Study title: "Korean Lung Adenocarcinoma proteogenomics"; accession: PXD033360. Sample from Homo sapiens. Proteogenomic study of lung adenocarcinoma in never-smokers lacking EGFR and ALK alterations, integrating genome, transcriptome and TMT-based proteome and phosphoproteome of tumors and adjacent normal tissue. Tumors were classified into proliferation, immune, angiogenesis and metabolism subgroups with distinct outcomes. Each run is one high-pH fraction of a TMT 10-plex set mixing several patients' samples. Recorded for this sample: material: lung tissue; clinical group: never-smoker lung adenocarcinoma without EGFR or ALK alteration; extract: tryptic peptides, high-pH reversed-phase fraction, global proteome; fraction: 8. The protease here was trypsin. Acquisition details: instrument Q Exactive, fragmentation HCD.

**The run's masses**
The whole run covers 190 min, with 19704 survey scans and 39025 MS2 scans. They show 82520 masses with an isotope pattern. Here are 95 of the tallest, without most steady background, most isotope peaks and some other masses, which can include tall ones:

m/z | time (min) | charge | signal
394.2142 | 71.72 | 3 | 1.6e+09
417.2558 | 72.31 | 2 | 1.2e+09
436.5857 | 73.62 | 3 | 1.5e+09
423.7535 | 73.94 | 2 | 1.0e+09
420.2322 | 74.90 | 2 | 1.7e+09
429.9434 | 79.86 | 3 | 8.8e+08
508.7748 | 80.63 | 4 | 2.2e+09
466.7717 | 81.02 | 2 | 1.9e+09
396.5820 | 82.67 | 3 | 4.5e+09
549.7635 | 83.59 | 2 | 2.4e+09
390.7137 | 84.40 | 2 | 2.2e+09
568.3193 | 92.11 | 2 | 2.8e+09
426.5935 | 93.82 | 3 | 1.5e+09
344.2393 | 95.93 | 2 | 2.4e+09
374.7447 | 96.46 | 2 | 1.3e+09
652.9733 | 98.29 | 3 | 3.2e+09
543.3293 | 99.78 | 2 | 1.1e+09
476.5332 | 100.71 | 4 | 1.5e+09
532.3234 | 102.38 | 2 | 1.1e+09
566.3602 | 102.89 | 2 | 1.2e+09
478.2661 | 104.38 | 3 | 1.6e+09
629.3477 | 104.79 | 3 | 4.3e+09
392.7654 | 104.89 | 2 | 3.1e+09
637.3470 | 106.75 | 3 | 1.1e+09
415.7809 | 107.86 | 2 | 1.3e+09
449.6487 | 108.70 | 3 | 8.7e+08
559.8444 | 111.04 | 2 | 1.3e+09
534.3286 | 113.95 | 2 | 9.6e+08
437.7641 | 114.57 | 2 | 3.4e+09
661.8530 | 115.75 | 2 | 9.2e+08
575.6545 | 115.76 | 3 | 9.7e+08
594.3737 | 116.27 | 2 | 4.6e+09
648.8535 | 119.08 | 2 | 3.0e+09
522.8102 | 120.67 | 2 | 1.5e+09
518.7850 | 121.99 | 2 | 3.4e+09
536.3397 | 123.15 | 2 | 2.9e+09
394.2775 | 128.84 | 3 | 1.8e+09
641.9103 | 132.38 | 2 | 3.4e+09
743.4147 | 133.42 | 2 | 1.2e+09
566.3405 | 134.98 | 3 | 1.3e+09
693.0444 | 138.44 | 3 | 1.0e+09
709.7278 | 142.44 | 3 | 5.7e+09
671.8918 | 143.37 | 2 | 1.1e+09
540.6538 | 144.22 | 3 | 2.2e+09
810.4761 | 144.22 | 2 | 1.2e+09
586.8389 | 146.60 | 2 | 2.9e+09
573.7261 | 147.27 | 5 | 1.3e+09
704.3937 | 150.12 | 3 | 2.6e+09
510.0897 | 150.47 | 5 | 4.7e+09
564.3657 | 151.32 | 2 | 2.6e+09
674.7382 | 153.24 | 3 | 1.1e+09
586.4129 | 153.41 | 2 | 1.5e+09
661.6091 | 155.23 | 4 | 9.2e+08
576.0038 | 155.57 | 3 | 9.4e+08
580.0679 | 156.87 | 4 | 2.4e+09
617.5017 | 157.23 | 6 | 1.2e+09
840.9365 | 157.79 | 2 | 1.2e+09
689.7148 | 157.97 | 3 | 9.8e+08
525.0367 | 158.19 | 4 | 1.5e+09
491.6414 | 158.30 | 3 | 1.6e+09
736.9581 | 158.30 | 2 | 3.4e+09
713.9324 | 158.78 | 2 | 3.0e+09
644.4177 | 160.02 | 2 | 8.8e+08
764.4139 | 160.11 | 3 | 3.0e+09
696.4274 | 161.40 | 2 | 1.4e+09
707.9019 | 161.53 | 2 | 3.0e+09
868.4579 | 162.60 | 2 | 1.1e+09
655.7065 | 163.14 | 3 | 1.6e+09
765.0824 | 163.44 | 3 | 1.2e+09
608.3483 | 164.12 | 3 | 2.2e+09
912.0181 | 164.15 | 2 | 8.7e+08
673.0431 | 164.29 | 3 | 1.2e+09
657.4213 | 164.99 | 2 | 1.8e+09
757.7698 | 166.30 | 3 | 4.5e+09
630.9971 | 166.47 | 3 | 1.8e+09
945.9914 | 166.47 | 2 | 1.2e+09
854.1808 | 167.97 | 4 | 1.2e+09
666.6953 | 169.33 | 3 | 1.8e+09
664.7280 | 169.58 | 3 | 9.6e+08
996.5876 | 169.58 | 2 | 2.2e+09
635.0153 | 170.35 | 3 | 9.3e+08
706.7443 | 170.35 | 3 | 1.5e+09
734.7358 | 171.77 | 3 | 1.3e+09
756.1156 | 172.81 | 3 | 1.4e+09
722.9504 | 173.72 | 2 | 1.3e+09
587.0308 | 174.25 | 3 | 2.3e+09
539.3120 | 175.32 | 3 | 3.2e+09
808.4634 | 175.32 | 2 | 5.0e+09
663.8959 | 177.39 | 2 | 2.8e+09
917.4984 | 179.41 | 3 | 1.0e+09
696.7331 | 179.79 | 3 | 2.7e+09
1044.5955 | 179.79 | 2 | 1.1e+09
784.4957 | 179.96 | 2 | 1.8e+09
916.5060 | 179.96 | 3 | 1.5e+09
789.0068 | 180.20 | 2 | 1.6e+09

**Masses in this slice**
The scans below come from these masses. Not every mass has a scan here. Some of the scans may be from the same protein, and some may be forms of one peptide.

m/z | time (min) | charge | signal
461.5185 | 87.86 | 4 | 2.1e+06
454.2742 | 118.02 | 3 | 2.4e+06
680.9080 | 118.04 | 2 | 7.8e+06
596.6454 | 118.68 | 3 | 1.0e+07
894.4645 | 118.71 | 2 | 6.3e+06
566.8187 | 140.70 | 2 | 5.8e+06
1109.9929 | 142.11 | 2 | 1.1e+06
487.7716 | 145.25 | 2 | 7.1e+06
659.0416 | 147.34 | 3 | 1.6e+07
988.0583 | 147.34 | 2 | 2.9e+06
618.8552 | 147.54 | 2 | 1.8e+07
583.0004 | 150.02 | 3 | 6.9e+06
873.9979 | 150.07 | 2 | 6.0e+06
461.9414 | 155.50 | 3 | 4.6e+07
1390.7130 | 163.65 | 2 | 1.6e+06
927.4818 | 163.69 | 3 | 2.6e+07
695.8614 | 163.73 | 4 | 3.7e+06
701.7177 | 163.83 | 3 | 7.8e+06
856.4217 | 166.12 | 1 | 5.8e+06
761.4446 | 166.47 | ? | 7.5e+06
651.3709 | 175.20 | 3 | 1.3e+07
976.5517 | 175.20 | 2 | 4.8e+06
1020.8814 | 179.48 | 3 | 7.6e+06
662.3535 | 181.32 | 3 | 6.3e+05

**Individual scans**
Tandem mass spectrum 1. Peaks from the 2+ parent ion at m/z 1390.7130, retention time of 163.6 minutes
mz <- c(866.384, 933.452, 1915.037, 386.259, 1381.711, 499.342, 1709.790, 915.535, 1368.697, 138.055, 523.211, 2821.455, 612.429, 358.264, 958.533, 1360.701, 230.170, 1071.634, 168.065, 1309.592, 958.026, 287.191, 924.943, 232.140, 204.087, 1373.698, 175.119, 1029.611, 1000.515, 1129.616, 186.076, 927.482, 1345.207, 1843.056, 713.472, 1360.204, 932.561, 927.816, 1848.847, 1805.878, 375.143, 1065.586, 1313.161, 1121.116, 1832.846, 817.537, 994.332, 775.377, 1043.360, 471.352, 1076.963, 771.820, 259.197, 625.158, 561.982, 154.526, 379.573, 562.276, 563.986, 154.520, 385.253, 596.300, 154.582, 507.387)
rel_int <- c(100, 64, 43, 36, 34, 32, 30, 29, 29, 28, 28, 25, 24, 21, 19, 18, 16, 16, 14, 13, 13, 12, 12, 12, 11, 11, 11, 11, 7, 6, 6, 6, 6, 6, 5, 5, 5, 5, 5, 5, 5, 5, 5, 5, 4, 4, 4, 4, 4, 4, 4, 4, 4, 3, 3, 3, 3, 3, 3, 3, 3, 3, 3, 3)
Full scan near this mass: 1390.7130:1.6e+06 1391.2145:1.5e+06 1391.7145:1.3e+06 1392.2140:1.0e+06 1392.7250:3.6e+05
Best match: (+229.16)-GVILTSDRPGVFSAGLDLTEMC(+57.02)GR (0.99)
Protein: Enoyl-CoA delta isomerase 1, mitochondrial (ECI1, P42126)
Peak assignments: y7 = 866.38; y17++ = 933.45; b17 = 1915.04; b2 = 386.26; precursor-H2O++ = 1381.71; b3 = 499.34; y16 = 1709.79; b7 = 915.54; y4 = 523.21; b4 = 612.43; a2 = 358.26; b17++ 13C = 958.53; whole tag = 230.17; b8 = 1071.63; y12 = 1309.59; b17++ = 958.03; b1 = 287.19; y17-NH3++ = 924.94; y2 = 232.14; y1 = 175.12; b20++ = 1129.62; b5 = 713.47; y3-NH3 = 375.14; a3 = 471.35; a1 = 259.20

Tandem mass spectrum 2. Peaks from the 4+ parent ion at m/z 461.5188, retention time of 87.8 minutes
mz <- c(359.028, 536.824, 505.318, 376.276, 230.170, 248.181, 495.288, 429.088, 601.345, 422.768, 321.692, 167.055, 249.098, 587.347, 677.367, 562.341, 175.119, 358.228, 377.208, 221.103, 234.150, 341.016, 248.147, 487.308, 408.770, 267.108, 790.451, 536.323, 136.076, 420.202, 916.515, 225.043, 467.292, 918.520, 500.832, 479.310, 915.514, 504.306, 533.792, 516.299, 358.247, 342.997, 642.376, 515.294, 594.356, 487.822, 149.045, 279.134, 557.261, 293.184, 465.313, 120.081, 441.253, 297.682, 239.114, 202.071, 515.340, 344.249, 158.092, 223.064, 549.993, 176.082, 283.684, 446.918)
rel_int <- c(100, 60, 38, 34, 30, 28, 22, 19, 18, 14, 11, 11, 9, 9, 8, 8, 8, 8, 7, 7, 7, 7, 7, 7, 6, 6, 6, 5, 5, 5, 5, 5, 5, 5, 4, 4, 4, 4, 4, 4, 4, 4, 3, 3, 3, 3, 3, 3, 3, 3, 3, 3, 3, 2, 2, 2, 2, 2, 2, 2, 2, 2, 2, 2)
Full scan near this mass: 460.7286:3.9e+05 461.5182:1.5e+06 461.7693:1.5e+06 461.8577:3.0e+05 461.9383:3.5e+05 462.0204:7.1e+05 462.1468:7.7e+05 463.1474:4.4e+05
Best match: (+229.16)-K(+229.16)QELDEHEK(+229.16) (0.99)
Protein: Structural maintenance of chromosomes flexible hinge domain-containing protein 1 (SMCHD1, A6NHR9)
Peak assignments: b5++ = 536.82; y2 = 505.32; y1 = 376.28; whole tag = 230.17; b6++ = 601.35; b3++ = 422.77; y3++ = 321.69; y4-H2O++ = 377.21; y2-H2O = 487.31; b4++ = 479.31; b2++ = 358.25; y3 = 642.38; b7+++ = 446.92
Probable co-eluting peptide: (+229.16)-QHVIDGEK(+229.16)/3 at m/z 461.94, with b2 = 495.29; y3 = 562.34; b3 = 594.36; y4 = 677.37; y5 = 790.45

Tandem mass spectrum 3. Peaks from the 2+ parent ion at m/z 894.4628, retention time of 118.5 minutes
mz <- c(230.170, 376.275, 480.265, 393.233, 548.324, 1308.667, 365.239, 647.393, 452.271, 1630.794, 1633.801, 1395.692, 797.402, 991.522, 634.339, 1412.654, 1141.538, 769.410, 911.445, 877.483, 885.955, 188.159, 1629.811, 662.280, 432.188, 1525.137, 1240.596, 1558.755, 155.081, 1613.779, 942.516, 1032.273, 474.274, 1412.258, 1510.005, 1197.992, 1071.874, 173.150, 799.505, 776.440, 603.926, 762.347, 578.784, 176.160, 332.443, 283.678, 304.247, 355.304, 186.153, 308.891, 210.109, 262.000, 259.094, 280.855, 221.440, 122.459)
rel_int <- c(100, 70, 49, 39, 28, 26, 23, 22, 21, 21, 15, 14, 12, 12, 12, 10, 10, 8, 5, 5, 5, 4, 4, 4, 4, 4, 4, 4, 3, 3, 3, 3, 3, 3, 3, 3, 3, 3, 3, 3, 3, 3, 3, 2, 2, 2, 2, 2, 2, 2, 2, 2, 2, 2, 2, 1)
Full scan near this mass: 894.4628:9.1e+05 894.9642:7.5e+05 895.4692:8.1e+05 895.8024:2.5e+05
Best match: (+229.16)-YSPGYNTEVGDK(+229.16) (0.99)
Protein: NADH dehydrogenase [ubiquinone] 1 alpha subcomplex subunit 10, mitochondrial (NDUFA10, O95299)
Peak assignments: whole tag = 230.17; y1 = 376.28; b2 = 480.27; b1 = 393.23; y3 = 548.32; y10 = 1308.67; a1 = 365.24; y4 = 647.39; a2 = 452.27; y11 = 1395.69; b5 = 797.40; y7 = 991.52; b4 = 634.34; b11 = 1412.65; b8 = 1141.54; a5 = 769.41; b6 = 911.45; y6 = 877.48; precursor-NH3++ = 885.96; internal PGYNTE = 662.28; internal PGYN = 432.19; b9 = 1240.60; internal PG = 155.08; y2-NH3 = 474.27; y5 = 776.44

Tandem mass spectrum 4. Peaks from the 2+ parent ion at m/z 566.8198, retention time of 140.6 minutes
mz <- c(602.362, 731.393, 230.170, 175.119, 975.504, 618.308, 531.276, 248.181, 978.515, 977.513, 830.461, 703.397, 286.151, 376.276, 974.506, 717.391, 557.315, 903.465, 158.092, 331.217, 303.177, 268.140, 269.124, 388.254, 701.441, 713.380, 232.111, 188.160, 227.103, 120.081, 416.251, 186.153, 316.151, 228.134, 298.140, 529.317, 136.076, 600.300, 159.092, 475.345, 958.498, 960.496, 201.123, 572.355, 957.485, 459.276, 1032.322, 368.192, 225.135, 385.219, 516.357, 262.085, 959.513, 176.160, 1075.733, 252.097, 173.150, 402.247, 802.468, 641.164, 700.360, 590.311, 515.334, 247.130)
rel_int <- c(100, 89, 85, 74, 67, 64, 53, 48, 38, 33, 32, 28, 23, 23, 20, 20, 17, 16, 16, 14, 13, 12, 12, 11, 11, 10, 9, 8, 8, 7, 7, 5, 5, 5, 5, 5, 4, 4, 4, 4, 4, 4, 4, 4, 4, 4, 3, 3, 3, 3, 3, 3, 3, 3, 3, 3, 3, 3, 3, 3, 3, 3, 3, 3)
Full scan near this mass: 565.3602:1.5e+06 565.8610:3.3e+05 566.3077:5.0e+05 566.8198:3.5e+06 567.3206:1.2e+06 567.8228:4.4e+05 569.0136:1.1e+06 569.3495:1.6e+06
Best match: (+229.16)-WDSLVQR (0.99)
Protein: Utrophin (UTRN, P46939)
Peak assignments: y5 = 602.36; b4 = 731.39; whole tag = 230.17; y1 = 175.12; b3 = 618.31; b2 = 531.28; b5 = 830.46; a4 = 703.40; y2-NH3 = 286.15; y6 = 717.39; y1-NH3 = 158.09; y2 = 303.18; a1 = 388.25; b4-H2O = 713.38; b1 = 416.25; internal DSL = 316.15; internal VQ = 228.13; internal DSL-H2O = 298.14; b3-H2O = 600.30; Imm-W = 159.09; internal SL = 201.12; y3-NH3 = 385.22; y3 = 402.25; a5 = 802.47; y6-NH3 = 700.36; a3 = 590.31; y4 = 515.33

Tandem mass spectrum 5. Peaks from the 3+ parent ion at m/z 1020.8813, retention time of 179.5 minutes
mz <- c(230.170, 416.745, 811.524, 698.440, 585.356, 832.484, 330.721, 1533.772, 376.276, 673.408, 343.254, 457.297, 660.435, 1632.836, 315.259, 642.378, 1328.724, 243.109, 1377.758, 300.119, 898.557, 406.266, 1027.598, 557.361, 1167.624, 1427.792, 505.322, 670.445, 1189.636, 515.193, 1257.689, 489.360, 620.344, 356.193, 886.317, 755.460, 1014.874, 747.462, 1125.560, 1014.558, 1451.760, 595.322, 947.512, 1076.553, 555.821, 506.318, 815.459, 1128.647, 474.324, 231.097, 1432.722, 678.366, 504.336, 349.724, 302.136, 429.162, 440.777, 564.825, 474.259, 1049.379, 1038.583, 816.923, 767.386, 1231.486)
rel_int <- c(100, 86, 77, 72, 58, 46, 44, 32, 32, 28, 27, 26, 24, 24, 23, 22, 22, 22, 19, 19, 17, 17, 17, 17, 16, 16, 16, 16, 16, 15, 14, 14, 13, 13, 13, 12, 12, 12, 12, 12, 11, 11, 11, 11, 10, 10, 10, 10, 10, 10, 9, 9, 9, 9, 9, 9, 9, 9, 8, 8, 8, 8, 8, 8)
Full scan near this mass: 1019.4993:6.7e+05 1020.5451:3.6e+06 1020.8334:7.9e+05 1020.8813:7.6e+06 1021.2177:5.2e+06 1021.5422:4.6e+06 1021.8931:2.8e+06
Best match: (+229.16)-INQLISETEAVVTNELEDGDRQK(+229.16) via the M+1 peak (0.99)
Protein: Solute carrier family 53 member 1 (XPR1, Q9UBH6)
Peak assignments: whole tag = 230.17; y5++ = 416.75; b5 = 811.52; b4 = 698.44; b3 = 585.36; y5 = 832.48; y3++ = 330.72; y11 = 1533.77; y1 = 376.28; b1 = 343.25; b2 = 457.30; y3 = 660.44; y12 = 1632.84; a1 = 315.26; b10 = 1328.72; internal NQ = 243.11; b6 = 898.56; b7 = 1027.60; a3 = 557.36; b11 = 1427.79; a4 = 670.45; y8 = 1189.64; b9 = 1257.69; internal NQL = 356.19; precursor-NH3+++ = 1014.87; y8++ = 595.32; y6 = 947.51; y7 = 1076.55; y5-NH3 = 815.46; b8 = 1128.65; internal ET = 231.10; y10 = 1432.72; y2 = 504.34; internal TEA = 302.14; y6++ = 474.26; y12++ = 816.92; y11++ = 767.39

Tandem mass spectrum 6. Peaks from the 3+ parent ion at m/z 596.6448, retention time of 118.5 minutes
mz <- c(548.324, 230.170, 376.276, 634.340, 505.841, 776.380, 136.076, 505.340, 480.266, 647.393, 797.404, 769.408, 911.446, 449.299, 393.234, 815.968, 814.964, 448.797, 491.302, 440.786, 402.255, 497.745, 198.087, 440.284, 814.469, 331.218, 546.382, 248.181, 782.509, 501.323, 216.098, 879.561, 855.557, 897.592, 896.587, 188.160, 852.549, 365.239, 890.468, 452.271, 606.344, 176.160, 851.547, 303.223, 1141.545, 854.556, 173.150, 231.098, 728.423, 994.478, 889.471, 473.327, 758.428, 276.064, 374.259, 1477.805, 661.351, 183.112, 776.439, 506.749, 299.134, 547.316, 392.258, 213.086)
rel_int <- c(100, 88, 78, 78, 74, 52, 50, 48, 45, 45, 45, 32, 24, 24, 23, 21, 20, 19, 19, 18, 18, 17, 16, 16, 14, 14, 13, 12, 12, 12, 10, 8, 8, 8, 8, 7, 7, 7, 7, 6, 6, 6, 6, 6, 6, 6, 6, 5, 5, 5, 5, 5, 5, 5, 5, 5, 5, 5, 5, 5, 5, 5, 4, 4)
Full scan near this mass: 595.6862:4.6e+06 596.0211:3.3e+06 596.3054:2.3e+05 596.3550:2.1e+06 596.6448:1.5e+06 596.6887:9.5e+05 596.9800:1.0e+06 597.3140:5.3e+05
Same neutral mass as scan 3, in a different charge state and at about the same time. The peaks in common include scan 3's b4, b5, b6, b8, y1, y3, y4 and y5.
Best match: (+229.16)-YSPGYNTEVGDK(+229.16) (0.99)
Protein: NADH dehydrogenase [ubiquinone] 1 alpha subcomplex subunit 10, mitochondrial (NDUFA10, O95299)
Peak assignments: y3 = 548.32; whole tag = 230.17; y1 = 376.28; b4 = 634.34; Imm-Y = 136.08; b2 = 480.27; y4 = 647.39; b5 = 797.40; a5 = 769.41; b6 = 911.45; b1 = 393.23; y2 = 491.30; internal NT-H2O = 198.09; internal NT = 216.10; a1 = 365.24; a2 = 452.27; a4 = 606.34; b8 = 1141.55; internal TE = 231.10; b7-H2O = 994.48; y5-H2O = 758.43; y5 = 776.44; internal TE-H2O = 213.09
Probable co-eluting peptide: (+229.16)-TAVC(+57.02)DIPPRGLK(+229.16)/3 at m/z 595.69, with b2 = 402.26; b3 = 501.32; y3 = 546.38; b4 = 661.35; b5 = 776.38; b6 = 889.47; y6 = 896.59

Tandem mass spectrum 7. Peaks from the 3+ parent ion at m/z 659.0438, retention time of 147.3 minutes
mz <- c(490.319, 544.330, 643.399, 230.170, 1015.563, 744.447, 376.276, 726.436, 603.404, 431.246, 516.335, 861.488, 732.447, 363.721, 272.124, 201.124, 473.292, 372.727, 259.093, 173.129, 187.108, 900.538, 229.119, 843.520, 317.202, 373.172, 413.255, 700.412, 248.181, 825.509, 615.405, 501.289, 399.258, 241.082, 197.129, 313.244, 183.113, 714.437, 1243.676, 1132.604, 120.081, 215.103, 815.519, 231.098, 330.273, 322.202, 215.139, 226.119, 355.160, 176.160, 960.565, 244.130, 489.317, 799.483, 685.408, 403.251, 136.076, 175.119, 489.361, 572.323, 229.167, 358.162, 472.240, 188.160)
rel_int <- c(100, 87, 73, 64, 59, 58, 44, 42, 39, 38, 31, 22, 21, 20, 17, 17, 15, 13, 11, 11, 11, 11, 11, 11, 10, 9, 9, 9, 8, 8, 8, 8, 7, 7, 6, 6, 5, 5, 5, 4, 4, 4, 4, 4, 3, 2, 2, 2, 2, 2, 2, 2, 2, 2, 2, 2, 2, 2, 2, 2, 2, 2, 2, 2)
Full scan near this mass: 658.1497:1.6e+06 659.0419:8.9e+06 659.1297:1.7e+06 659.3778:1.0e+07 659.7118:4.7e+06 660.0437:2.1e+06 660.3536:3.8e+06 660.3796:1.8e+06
Best match: (+229.16)-SNIVTVGDVEEINK(+229.16) (0.99)
Protein: Utrophin (UTRN, P46939)
Peak assignments: y2 = 490.32; b3 = 544.33; b4 = 643.40; whole tag = 230.17; b8 = 1015.56; b5 = 744.45; y1 = 376.28; b5-H2O = 726.44; y3 = 603.40; b2 = 431.25; a3 = 516.34; y5 = 861.49; y4 = 732.45; internal VGD = 272.12; internal VT = 201.12; y2-NH3 = 473.29; internal EE = 259.09; internal VT-CO = 173.13; internal DV-CO = 187.11; b7 = 900.54; internal VE = 229.12; b6 = 843.52; b1 = 317.20; internal TVGD = 373.17; b6-H2O = 825.51; a4 = 615.41; internal EE-H2O = 241.08; internal VT-H2O = 183.11; y4-H2O = 714.44; b10 = 1243.68; y8 = 1132.60; internal DV = 215.10; a6 = 815.52; internal EE-CO = 231.10; y6 = 960.57; a2 = 403.25; internal VEE = 358.16

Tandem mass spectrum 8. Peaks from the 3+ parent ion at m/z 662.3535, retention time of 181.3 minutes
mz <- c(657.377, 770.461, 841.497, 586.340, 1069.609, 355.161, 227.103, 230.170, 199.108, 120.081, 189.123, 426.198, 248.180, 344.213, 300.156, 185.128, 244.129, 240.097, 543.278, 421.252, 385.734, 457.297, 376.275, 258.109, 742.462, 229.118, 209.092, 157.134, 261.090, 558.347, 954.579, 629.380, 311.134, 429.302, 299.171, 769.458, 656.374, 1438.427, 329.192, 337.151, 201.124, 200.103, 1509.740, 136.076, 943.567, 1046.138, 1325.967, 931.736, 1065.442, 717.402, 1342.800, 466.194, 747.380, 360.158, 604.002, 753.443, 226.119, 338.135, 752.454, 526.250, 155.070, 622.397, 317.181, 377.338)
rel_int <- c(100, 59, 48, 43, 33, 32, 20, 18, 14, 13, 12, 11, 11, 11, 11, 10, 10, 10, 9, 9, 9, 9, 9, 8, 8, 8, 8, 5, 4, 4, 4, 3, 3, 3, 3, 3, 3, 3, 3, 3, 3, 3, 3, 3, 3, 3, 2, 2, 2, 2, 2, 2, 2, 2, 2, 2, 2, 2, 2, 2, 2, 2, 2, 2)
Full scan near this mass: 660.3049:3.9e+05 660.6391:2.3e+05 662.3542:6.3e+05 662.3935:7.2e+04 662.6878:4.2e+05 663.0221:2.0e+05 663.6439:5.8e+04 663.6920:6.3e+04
Best match: (+229.16)-NLEALALDLMEPEQAV (0.99)
Protein: X-ray repair cross-complementing protein 6 (XRCC6, P12956)
Peak assignments: b4 = 657.38; b5 = 770.46; b6 = 841.50; b3 = 586.34; b8 = 1069.61; internal PEQ = 355.16; internal EP = 227.10; whole tag = 230.17; internal EP-CO = 199.11; y2 = 189.12; internal PEQA = 426.20; b1 = 344.21; y3-NH3 = 300.16; internal AL = 185.13; internal EQ-H2O = 240.10; y5 = 543.28; b2 = 457.30; internal EQ = 258.11; a5 = 742.46; internal LD = 229.12; internal EP-H2O = 209.09; internal AL-CO = 157.13; internal ME = 261.09; a3 = 558.35; b7 = 954.58; a4 = 629.38; a2 = 429.30; y3-H2O = 299.17; internal PEQ-H2O = 337.15; internal LD-CO = 201.12; internal QA = 200.10; internal DLM = 360.16; b5-H2O = 752.45; y5-NH3 = 526.25; y3 = 317.18

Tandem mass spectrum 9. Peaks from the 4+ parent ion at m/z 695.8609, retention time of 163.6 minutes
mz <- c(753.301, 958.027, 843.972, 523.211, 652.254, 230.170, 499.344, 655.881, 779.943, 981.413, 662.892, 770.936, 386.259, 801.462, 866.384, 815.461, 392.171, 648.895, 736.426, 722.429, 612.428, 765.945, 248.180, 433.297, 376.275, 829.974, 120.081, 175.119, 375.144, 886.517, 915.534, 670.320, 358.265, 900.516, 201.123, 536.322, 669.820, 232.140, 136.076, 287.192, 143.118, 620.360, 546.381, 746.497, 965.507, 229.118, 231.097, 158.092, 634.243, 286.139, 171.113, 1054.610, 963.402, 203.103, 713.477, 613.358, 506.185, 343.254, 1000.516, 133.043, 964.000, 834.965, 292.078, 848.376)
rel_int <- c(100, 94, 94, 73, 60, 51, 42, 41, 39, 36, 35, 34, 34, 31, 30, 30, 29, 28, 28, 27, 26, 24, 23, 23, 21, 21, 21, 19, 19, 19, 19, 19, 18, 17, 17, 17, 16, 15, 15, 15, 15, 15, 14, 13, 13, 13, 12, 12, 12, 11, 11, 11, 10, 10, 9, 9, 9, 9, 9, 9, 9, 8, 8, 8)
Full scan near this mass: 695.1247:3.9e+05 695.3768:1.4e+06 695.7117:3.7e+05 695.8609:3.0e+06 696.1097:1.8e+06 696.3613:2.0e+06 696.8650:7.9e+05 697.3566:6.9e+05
Same neutral mass as scan 1, at another charge and at about the same time. The peaks in common include scan 1's b4, b5, b7, b17++, y1, y2, y4 and y7.
Best match: (+229.16)-GVILTSDRPGVFSAGLDLTEMC(+57.02)GR (0.99)
Protein: Enoyl-CoA delta isomerase 1, mitochondrial (ECI1, P42126)
Peak assignments: y6 = 753.30; b17++ = 958.03; b15++ = 843.97; y4 = 523.21; y5 = 652.25; whole tag = 230.17; b3 = 499.34; b13++ = 779.94; y8 = 981.41; b11++ = 662.89; b13-H2O++ = 770.94; b2 = 386.26; y7 = 866.38; b14++ = 815.46; y3 = 392.17; b12++ = 736.43; b4 = 612.43; Imm-F = 120.08; y1 = 175.12; y3-NH3 = 375.14; b7 = 915.53; a2 = 358.27; b16++ = 900.52; internal LD-CO = 201.12; b8++ = 536.32; y2 = 232.14; b1 = 287.19; internal GL-CO = 143.12; internal LD = 229.12; internal TE = 231.10; y1-NH3 = 158.09; y5-H2O = 634.24; internal GLD = 286.14; internal GL = 171.11; b8-NH3 = 1054.61; y8-H2O = 963.40; internal TE-CO = 203.10; b5 = 713.48; b10++ = 613.36; y4-NH3 = 506.19; Imm-C(cam) = 133.04; b15-H2O++ = 834.97; internal MC(+57.02) = 292.08; y7-H2O = 848.38

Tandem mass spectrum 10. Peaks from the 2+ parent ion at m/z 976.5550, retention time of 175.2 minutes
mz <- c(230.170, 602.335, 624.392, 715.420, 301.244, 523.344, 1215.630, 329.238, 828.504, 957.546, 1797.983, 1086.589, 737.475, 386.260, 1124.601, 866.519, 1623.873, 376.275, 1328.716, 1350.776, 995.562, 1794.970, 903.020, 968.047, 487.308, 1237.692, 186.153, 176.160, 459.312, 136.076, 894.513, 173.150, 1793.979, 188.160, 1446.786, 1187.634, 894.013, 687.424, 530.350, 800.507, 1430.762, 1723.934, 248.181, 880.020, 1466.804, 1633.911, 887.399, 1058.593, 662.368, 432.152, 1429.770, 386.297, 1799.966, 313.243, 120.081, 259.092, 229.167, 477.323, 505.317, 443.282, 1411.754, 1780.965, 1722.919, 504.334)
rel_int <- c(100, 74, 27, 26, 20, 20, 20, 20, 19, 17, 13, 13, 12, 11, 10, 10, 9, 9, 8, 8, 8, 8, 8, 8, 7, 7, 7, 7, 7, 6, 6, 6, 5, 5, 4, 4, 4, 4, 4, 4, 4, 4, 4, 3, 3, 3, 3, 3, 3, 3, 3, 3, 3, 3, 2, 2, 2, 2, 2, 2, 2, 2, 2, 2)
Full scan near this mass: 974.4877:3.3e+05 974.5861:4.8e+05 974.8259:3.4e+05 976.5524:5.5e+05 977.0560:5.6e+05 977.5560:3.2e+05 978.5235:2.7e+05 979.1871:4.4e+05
Best match: (+229.16)-VGTDLLEEEITK(+229.16)F (0.99)
Protein: Elongation factor 1-delta (EEF1D, P29692)
Peak assignments: whole tag = 230.17; b4 = 602.34; y3 = 624.39; b5 = 715.42; a1 = 301.24; y2 = 523.34; b9 = 1215.63; b1 = 329.24; b6 = 828.50; b7 = 957.55; b8 = 1086.59; y4 = 737.48; b2 = 386.26; y7 = 1124.60; y5 = 866.52; y12 = 1623.87; b10 = 1328.72; y9 = 1350.78; y6 = 995.56; precursor-NH3++ = 968.05; b3 = 487.31; y8 = 1237.69; a3 = 459.31; b12++ 13C = 894.51; a9 = 1187.63; b12++ = 894.01; a5 = 687.42; a6 = 800.51; b11 13C = 1430.76; a8 = 1058.59; b11 = 1429.77; Imm-F = 120.08; internal EE = 259.09; b11-H2O = 1411.75

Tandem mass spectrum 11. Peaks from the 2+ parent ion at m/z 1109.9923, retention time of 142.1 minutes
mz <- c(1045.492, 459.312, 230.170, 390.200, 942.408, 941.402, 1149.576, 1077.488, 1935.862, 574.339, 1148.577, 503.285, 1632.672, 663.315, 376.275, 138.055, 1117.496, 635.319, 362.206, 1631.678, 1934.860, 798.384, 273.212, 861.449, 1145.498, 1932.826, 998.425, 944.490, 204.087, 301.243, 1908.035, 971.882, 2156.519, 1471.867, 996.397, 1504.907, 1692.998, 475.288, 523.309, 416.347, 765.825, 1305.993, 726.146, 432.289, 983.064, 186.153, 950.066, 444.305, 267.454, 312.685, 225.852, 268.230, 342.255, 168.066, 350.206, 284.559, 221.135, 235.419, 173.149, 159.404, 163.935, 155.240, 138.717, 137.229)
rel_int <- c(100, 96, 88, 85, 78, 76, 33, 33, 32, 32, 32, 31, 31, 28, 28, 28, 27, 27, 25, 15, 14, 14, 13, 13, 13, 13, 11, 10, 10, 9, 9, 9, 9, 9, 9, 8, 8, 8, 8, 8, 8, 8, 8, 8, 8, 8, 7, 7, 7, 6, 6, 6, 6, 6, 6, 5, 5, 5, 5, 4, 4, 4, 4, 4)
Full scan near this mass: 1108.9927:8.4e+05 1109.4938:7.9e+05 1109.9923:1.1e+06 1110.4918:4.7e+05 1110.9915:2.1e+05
Best match: (+229.16)-C(+57.02)LC(+57.02)YDGFMASM(+15.99)DM(+15.99)K(+229.16) (0.50); or (+229.16)-C(+57.02)LC(+57.02)YDGFM(+15.99)ASMDM(+15.99)K(+229.16) (0.45)
Protein: Fibrillin-2 (FBN2, P35556)
Peak assignments, assuming the first: y2-CH4SO = 459.31; whole tag = 230.17; b1 = 390.20; b5 13C = 942.41; b5 = 941.40; y3-CH4SO = 574.34; b2 = 503.29; b12-CH4SO = 1632.67; b3 = 663.32; y1 = 376.28; a7 = 1117.50; a3 = 635.32; a1 = 362.21; b7 = 1145.50; b6 = 998.43; a2 = 475.29; y2 = 523.31

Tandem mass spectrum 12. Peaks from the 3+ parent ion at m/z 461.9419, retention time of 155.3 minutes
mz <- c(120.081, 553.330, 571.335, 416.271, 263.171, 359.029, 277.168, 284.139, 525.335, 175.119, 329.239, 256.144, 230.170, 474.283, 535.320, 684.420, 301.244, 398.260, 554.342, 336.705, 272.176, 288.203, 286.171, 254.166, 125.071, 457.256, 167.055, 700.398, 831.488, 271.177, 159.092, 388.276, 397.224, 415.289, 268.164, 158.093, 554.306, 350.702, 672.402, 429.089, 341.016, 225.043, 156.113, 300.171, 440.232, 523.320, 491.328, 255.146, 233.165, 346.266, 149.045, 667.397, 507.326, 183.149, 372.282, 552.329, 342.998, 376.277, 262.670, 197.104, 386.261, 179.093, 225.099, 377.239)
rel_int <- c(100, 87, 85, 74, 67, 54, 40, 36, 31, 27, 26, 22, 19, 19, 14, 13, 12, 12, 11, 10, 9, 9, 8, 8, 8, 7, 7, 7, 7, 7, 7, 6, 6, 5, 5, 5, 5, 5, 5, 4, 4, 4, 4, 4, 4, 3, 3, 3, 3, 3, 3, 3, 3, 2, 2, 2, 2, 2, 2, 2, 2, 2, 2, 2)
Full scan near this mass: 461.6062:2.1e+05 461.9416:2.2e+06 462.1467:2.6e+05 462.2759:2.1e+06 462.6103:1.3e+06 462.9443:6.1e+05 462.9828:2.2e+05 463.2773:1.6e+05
Best match: (+229.16)-VSHFLPWIR (0.99)
Protein: Urokinase-type plasminogen activator (PLAU, P00749)
Peak assignments: Imm-F = 120.08; b3 = 553.33; y4 = 571.34; b2 = 416.27; b3++ = 277.17; internal PW = 284.14; a3 = 525.34; y1 = 175.12; b1 = 329.24; internal PW-CO = 256.14; whole tag = 230.17; y3 = 474.28; b3-H2O = 535.32; y5 = 684.42; a1 = 301.24; b2-H2O = 398.26; internal WI-CO = 272.18; y2 = 288.20; y4++ = 286.17; y3-NH3 = 457.26; b4 = 700.40; y6 = 831.49; y2-NH3 = 271.18; Imm-W = 159.09; a2 = 388.28; internal LPW = 397.22; b3-H2O++ = 268.16; y1-NH3 = 158.09; y4-NH3 = 554.31; b4++ = 350.70; a4 = 672.40; internal WI = 300.17; y5-NH3 = 667.40; internal SH-CO = 197.10; internal SH = 225.10

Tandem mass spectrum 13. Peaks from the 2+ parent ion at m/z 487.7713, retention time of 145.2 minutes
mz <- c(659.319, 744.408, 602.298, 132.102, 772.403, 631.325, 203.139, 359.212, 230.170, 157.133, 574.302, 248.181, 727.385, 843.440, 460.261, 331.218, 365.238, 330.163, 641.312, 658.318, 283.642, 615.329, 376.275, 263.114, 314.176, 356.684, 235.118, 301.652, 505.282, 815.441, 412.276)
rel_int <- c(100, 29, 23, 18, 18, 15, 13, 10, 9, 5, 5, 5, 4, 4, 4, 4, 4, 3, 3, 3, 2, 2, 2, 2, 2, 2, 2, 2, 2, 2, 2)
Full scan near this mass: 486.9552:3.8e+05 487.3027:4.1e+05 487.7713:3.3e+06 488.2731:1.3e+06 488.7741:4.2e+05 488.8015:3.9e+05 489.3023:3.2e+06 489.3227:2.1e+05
Best match: (+229.16)-EENGLAL (0.98)
Protein: Urokinase-type plasminogen activator (PLAU, P00749)
Peak assignments: b4 = 659.32; a5 = 744.41; b3 = 602.30; y1 = 132.10; b5 = 772.40; a4 = 631.33; y2 = 203.14; b1 = 359.21; whole tag = 230.17; a3 = 574.30; b6 = 843.44; a2 = 460.26; a1 = 331.22; b4-H2O = 641.31; a6 = 815.44

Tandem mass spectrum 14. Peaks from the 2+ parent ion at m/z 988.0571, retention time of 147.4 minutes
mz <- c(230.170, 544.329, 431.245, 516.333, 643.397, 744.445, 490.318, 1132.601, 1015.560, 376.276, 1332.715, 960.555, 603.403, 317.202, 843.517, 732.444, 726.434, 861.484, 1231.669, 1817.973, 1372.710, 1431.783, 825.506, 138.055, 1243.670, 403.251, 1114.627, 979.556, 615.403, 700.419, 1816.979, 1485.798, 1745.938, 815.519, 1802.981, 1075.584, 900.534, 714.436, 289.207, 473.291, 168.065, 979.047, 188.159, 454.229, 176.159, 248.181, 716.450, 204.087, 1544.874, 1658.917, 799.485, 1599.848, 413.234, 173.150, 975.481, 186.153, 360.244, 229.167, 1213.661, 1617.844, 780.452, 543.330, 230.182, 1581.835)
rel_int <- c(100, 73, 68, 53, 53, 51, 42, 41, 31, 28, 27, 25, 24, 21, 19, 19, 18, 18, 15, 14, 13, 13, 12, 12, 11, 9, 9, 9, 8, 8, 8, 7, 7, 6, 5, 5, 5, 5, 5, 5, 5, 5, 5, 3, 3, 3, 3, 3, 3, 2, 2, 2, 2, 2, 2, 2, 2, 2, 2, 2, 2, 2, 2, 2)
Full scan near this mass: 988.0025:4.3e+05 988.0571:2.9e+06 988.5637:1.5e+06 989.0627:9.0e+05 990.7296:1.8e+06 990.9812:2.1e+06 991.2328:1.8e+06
The same neutral mass as scan 7, at another charge and at about the same time. The peaks in common include that scan's b10, y1, y2, y3, y4, y5, y6 and y8.
Best match: (+229.16)-SNIVTVGDVEEINK(+229.16) (0.99)
Protein: Utrophin (UTRN, P46939)
Peak assignments: whole tag = 230.17; b3 = 544.33; b2 = 431.25; a3 = 516.33; b4 = 643.40; b5 = 744.45; y2 = 490.32; y8 = 1132.60; b8 = 1015.56; y1 = 376.28; y10 = 1332.72; y6 = 960.56; y3 = 603.40; b1 = 317.20; b6 = 843.52; y4 = 732.44; b5-H2O = 726.43; y5 = 861.48; y9 = 1231.67; b11 = 1372.71; y11 = 1431.78; b6-H2O = 825.51; b10 = 1243.67; a2 = 403.25; b9 = 1114.63; precursor-H2O++ 13C = 979.56; a4 = 615.40; b12 = 1485.80; a6 = 815.52; y7 = 1075.58; b7 = 900.53; y4-H2O = 714.44; a1 = 289.21; y2-NH3 = 473.29; precursor-H2O++ = 979.05; a5 = 716.45; y12 = 1544.87; y13 = 1658.92; b13 = 1599.85; b2-H2O = 413.23; y9-H2O = 1213.66; b13-H2O = 1581.84

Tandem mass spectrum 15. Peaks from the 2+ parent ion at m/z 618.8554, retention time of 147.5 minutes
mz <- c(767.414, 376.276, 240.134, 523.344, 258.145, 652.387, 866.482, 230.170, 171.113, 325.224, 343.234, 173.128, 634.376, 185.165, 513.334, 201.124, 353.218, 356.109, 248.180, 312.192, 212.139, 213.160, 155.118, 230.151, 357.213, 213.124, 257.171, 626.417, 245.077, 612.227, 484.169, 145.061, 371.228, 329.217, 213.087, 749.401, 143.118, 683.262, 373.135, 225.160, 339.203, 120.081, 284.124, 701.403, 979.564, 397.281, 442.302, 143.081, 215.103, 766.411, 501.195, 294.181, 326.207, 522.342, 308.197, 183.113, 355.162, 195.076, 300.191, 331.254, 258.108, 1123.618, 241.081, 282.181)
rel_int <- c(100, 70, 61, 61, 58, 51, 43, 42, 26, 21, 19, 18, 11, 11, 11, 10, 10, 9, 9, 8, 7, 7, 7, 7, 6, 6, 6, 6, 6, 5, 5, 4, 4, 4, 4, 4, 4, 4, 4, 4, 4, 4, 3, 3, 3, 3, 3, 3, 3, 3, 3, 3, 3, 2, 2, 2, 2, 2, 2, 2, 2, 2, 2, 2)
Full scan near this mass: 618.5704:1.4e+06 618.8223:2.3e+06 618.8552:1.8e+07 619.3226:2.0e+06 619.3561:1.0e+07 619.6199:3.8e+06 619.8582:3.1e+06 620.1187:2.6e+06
Best match: LGSLVDEFK(+229.16) (0.99)
Protein: X-ray repair cross-complementing protein 6 (XRCC6, P12956)
Peak assignments: y4 = 767.41; y1 = 376.28; b3-H2O = 240.13; y2 = 523.34; b3 = 258.15; y3 = 652.39; y5 = 866.48; whole tag = 230.17; b2 = 171.11; a4 = 343.23; internal SL-CO = 173.13; y3-H2O = 634.38; internal LV-CO = 185.17; internal SL = 201.12; b4-H2O = 353.22; internal LV = 213.16; a3 = 230.15; internal GSLV = 357.21; internal DE = 245.08; internal GS = 145.06; b4 = 371.23; y4-H2O = 749.40; a2 = 143.12; Imm-F = 120.08; y6 = 979.56; internal VD = 215.10; internal SL-H2O = 183.11; internal SLV = 300.19; y8 = 1123.62; internal SLV-H2O = 282.18

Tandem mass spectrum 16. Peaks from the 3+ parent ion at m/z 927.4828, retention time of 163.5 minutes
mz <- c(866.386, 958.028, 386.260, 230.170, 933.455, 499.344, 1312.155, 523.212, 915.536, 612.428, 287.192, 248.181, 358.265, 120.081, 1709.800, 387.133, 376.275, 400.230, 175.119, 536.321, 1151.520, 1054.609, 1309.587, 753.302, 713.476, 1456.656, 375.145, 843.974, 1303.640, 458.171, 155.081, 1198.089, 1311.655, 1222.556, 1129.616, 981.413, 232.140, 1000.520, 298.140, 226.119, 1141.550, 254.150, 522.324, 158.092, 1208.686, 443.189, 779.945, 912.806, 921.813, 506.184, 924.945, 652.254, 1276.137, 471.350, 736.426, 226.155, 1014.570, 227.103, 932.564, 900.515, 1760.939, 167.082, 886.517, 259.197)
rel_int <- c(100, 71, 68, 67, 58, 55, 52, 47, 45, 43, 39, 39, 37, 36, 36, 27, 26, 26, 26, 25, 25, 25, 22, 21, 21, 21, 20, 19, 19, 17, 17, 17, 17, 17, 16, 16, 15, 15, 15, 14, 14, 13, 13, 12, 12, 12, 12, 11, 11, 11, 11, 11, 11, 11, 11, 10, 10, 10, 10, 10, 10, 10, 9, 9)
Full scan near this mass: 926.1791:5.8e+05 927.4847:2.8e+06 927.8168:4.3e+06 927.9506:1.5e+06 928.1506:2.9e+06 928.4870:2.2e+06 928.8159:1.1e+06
The same neutral mass as scan 9, at another charge and at about the same time. The peaks in common include that scan's b17++, y1, y2, y4, y5, y6, y7 and y8.
Best match: (+229.16)-GVILTSDRPGVFSAGLDLTEMC(+57.02)GR (0.99)
Protein: Enoyl-CoA delta isomerase 1, mitochondrial (ECI1, P42126)
Peak assignments: y7 = 866.39; b17++ = 958.03; b2 = 386.26; whole tag = 230.17; y17++ = 933.46; b3 = 499.34; y4 = 523.21; b7 = 915.54; b4 = 612.43; b1 = 287.19; a2 = 358.27; Imm-F = 120.08; y16 = 1709.80; y1 = 175.12; b8++ = 536.32; y10 = 1151.52; b8-NH3 = 1054.61; y12 = 1309.59; y6 = 753.30; b5 = 713.48; y13 = 1456.66; y3-NH3 = 375.15; b15++ = 843.97; internal PG = 155.08; y22++ = 1198.09; y11 = 1222.56; b20++ = 1129.62; y8 = 981.41; y2 = 232.14; y21++ = 1141.55; internal PGV = 254.15; y1-NH3 = 158.09; b10-NH3 = 1208.69; b13++ = 779.95; precursor-NH3+++ = 921.81; y4-NH3 = 506.18; y17-NH3++ = 924.95; y5 = 652.25; a3 = 471.35; b12++ = 736.43; b18++ = 1014.57; b16++ = 900.52; a1 = 259.20

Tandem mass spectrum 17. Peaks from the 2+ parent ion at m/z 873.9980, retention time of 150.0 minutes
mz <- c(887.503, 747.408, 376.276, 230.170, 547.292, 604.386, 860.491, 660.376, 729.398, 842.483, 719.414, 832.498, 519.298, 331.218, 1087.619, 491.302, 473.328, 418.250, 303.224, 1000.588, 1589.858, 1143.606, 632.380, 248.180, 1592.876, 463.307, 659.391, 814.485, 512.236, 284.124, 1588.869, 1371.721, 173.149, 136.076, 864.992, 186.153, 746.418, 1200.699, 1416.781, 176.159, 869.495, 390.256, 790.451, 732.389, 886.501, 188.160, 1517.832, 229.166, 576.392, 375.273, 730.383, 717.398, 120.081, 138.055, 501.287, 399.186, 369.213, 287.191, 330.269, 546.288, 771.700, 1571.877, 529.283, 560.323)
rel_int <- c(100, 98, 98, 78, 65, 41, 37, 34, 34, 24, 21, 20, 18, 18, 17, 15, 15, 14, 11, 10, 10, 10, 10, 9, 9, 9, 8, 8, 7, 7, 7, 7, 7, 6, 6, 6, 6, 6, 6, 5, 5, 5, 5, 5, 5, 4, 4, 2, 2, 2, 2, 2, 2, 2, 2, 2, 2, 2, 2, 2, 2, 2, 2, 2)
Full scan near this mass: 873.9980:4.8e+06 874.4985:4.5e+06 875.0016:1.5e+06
Best match: (+229.16)-TSEISIPADLDK(+229.16) (0.99)
Protein: Utrophin (UTRN, P46939)
Peak assignments: y6 = 887.50; b5 = 747.41; y1 = 376.28; whole tag = 230.17; b3 = 547.29; y3 = 604.39; b6 = 860.49; b4 = 660.38; b5-H2O = 729.40; b6-H2O = 842.48; y4 = 719.41; a6 = 832.50; a3 = 519.30; b1 = 331.22; y8 = 1087.62; y2 = 491.30; b2 = 418.25; a1 = 303.22; y7 = 1000.59; b9 = 1143.61; a4 = 632.38; internal PADLD = 512.24; internal PAD = 284.12; b11 = 1371.72; precursor-H2O++ = 864.99; y9 = 1200.70; y11 = 1416.78; y6-H2O = 869.50; a2 = 390.26; y5 = 790.45; internal SIPA = 369.21; b3-H2O = 529.28

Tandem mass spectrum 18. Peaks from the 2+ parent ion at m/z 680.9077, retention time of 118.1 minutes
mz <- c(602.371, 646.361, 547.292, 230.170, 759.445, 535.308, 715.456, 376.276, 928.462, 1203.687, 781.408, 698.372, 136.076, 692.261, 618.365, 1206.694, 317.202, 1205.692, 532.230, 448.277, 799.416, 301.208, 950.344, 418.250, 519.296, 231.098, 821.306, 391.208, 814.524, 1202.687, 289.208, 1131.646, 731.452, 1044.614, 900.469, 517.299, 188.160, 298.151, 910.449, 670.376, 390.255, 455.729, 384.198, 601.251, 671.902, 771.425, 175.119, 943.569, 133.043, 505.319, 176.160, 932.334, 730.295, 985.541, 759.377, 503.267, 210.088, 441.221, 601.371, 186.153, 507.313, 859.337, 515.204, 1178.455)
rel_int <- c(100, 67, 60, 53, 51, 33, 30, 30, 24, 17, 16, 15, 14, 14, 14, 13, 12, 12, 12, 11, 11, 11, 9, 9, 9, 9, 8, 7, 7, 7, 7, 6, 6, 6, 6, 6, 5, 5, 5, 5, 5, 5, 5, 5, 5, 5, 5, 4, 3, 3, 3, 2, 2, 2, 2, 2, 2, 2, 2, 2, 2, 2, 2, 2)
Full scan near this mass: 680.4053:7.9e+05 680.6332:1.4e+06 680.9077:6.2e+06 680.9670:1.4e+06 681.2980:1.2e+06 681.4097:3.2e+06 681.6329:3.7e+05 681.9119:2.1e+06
Best match: (+229.16)-STEVLPEK(+229.16) (0.99)
Protein: Utrophin (UTRN, P46939)
Peak assignments: y3 = 602.37; b4 = 646.36; b3 = 547.29; whole tag = 230.17; b5 = 759.45; y4 = 715.46; y1 = 376.28; a4 = 618.37; b1 = 317.20; b2 = 418.25; a3 = 519.30; internal TE = 231.10; y5 = 814.52; a1 = 289.21; a5 = 731.45; y7 = 1044.61; a2 = 390.26; precursor-H2O++ = 671.90; y6 = 943.57; y2 = 505.32; b7 = 985.54

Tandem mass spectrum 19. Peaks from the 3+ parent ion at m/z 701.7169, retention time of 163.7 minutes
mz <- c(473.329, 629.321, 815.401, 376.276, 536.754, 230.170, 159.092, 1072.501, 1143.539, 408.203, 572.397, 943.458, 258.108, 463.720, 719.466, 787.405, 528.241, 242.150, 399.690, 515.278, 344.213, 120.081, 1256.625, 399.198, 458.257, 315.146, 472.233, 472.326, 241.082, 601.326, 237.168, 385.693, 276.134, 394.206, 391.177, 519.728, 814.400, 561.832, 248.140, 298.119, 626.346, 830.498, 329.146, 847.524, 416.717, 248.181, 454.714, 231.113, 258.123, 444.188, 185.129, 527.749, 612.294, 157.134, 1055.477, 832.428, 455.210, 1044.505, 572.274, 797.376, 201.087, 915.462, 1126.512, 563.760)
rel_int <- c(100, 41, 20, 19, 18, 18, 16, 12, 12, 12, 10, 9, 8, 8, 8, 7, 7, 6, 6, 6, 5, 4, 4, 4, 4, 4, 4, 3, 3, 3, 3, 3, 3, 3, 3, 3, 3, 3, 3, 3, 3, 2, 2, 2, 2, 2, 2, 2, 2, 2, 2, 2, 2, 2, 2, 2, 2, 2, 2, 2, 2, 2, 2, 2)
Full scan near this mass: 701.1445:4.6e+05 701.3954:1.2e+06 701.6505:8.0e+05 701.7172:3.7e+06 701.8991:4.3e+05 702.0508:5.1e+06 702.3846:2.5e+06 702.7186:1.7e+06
Best match: (+229.16)-NNGNWQEALQFVPK(+229.16) (0.99)
Protein: tRNA methyltransferase 10 homolog C (TRMT10C, Q7L0Y3)
Peak assignments: y2 = 473.33; b4 = 629.32; b5 = 815.40; y1 = 376.28; whole tag = 230.17; Imm-W = 159.09; b7 = 1072.50; b8 = 1143.54; y3 = 572.40; b6 = 943.46; internal QE = 258.11; y4 = 719.47; a5 = 787.41; internal LQ = 242.15; b3 = 515.28; b1 = 344.21; Imm-F = 120.08; b9 = 1256.63; b2 = 458.26; internal WQ = 315.15; a4 = 601.33; y2++ = 237.17; internal QF = 276.13; internal QF-CO = 248.14; y5-NH3 = 830.50; internal QEA = 329.15; y5 = 847.52; internal WQE = 444.19; internal AL = 185.13; b4-NH3 = 612.29; internal AL-CO = 157.13; b7-NH3 = 1055.48; a7 = 1044.51; internal EA = 201.09; a6 = 915.46; b8-NH3 = 1126.51

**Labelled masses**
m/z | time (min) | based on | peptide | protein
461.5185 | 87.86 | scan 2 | (+229.16)-K(+229.16)QELDEHEK(+229.16) | SMCHD1
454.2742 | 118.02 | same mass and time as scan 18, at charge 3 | (+229.16)-STEVLPEK(+229.16) | UTRN
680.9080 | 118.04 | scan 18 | (+229.16)-STEVLPEK(+229.16) | UTRN
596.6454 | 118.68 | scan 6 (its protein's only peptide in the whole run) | (+229.16)-YSPGYNTEVGDK(+229.16) | NDUFA10 (rests on one peptide)
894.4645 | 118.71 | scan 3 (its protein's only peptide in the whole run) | (+229.16)-YSPGYNTEVGDK(+229.16) | NDUFA10 (rests on one peptide)
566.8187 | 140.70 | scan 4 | (+229.16)-WDSLVQR | UTRN
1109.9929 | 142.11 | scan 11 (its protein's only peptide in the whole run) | (+229.16)-C(+57.02)LC(+57.02)YDGFMASM(+15.99)DM(+15.99)K(+229.16) (site uncertain) | FBN2 (rests on one peptide)
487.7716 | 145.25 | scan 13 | (+229.16)-EENGLAL | PLAU
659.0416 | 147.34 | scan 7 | (+229.16)-SNIVTVGDVEEINK(+229.16) | UTRN
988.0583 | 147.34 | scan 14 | (+229.16)-SNIVTVGDVEEINK(+229.16) | UTRN
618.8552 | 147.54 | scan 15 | LGSLVDEFK(+229.16) | XRCC6
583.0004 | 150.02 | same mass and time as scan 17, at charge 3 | (+229.16)-TSEISIPADLDK(+229.16) | UTRN
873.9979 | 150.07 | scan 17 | (+229.16)-TSEISIPADLDK(+229.16) | UTRN
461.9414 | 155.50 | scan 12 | (+229.16)-VSHFLPWIR | PLAU
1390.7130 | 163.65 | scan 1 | (+229.16)-GVILTSDRPGVFSAGLDLTEMC(+57.02)GR | ECI1
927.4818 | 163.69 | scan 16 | (+229.16)-GVILTSDRPGVFSAGLDLTEMC(+57.02)GR | ECI1
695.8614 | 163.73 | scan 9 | (+229.16)-GVILTSDRPGVFSAGLDLTEMC(+57.02)GR | ECI1
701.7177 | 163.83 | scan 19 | (+229.16)-NNGNWQEALQFVPK(+229.16) | TRMT10C
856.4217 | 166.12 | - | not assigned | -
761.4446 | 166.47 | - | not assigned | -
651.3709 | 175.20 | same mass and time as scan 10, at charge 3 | (+229.16)-VGTDLLEEEITK(+229.16)F | EEF1D
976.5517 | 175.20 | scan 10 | (+229.16)-VGTDLLEEEITK(+229.16)F | EEF1D
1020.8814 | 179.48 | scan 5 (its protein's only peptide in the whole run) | (+229.16)-INQLISETEAVVTNELEDGDRQK(+229.16) via the M+1 peak | XPR1 (rests on one peptide)
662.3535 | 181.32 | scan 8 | (+229.16)-NLEALALDLMEPEQAV | XRCC6

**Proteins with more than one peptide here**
- Scans 4, 7, 14, 17 and 18: 4 peptides of Utrophin (UTRN, P46939). These scans cover residues 621-627, 1258-1265, 2222-2233 and 2251-2264 of its 3433 residues.
- Scans 8 and 15: 2 peptides of X-ray repair cross-complementing protein 6 (XRCC6, P12956). These scans cover residues 489-504 and 518-526 of its 609 residues.
- Scans 12 and 13: 2 peptides of Urokinase-type plasminogen activator (PLAU, P00749). These scans cover residues 412-420 and 425-431 of its 431 residues.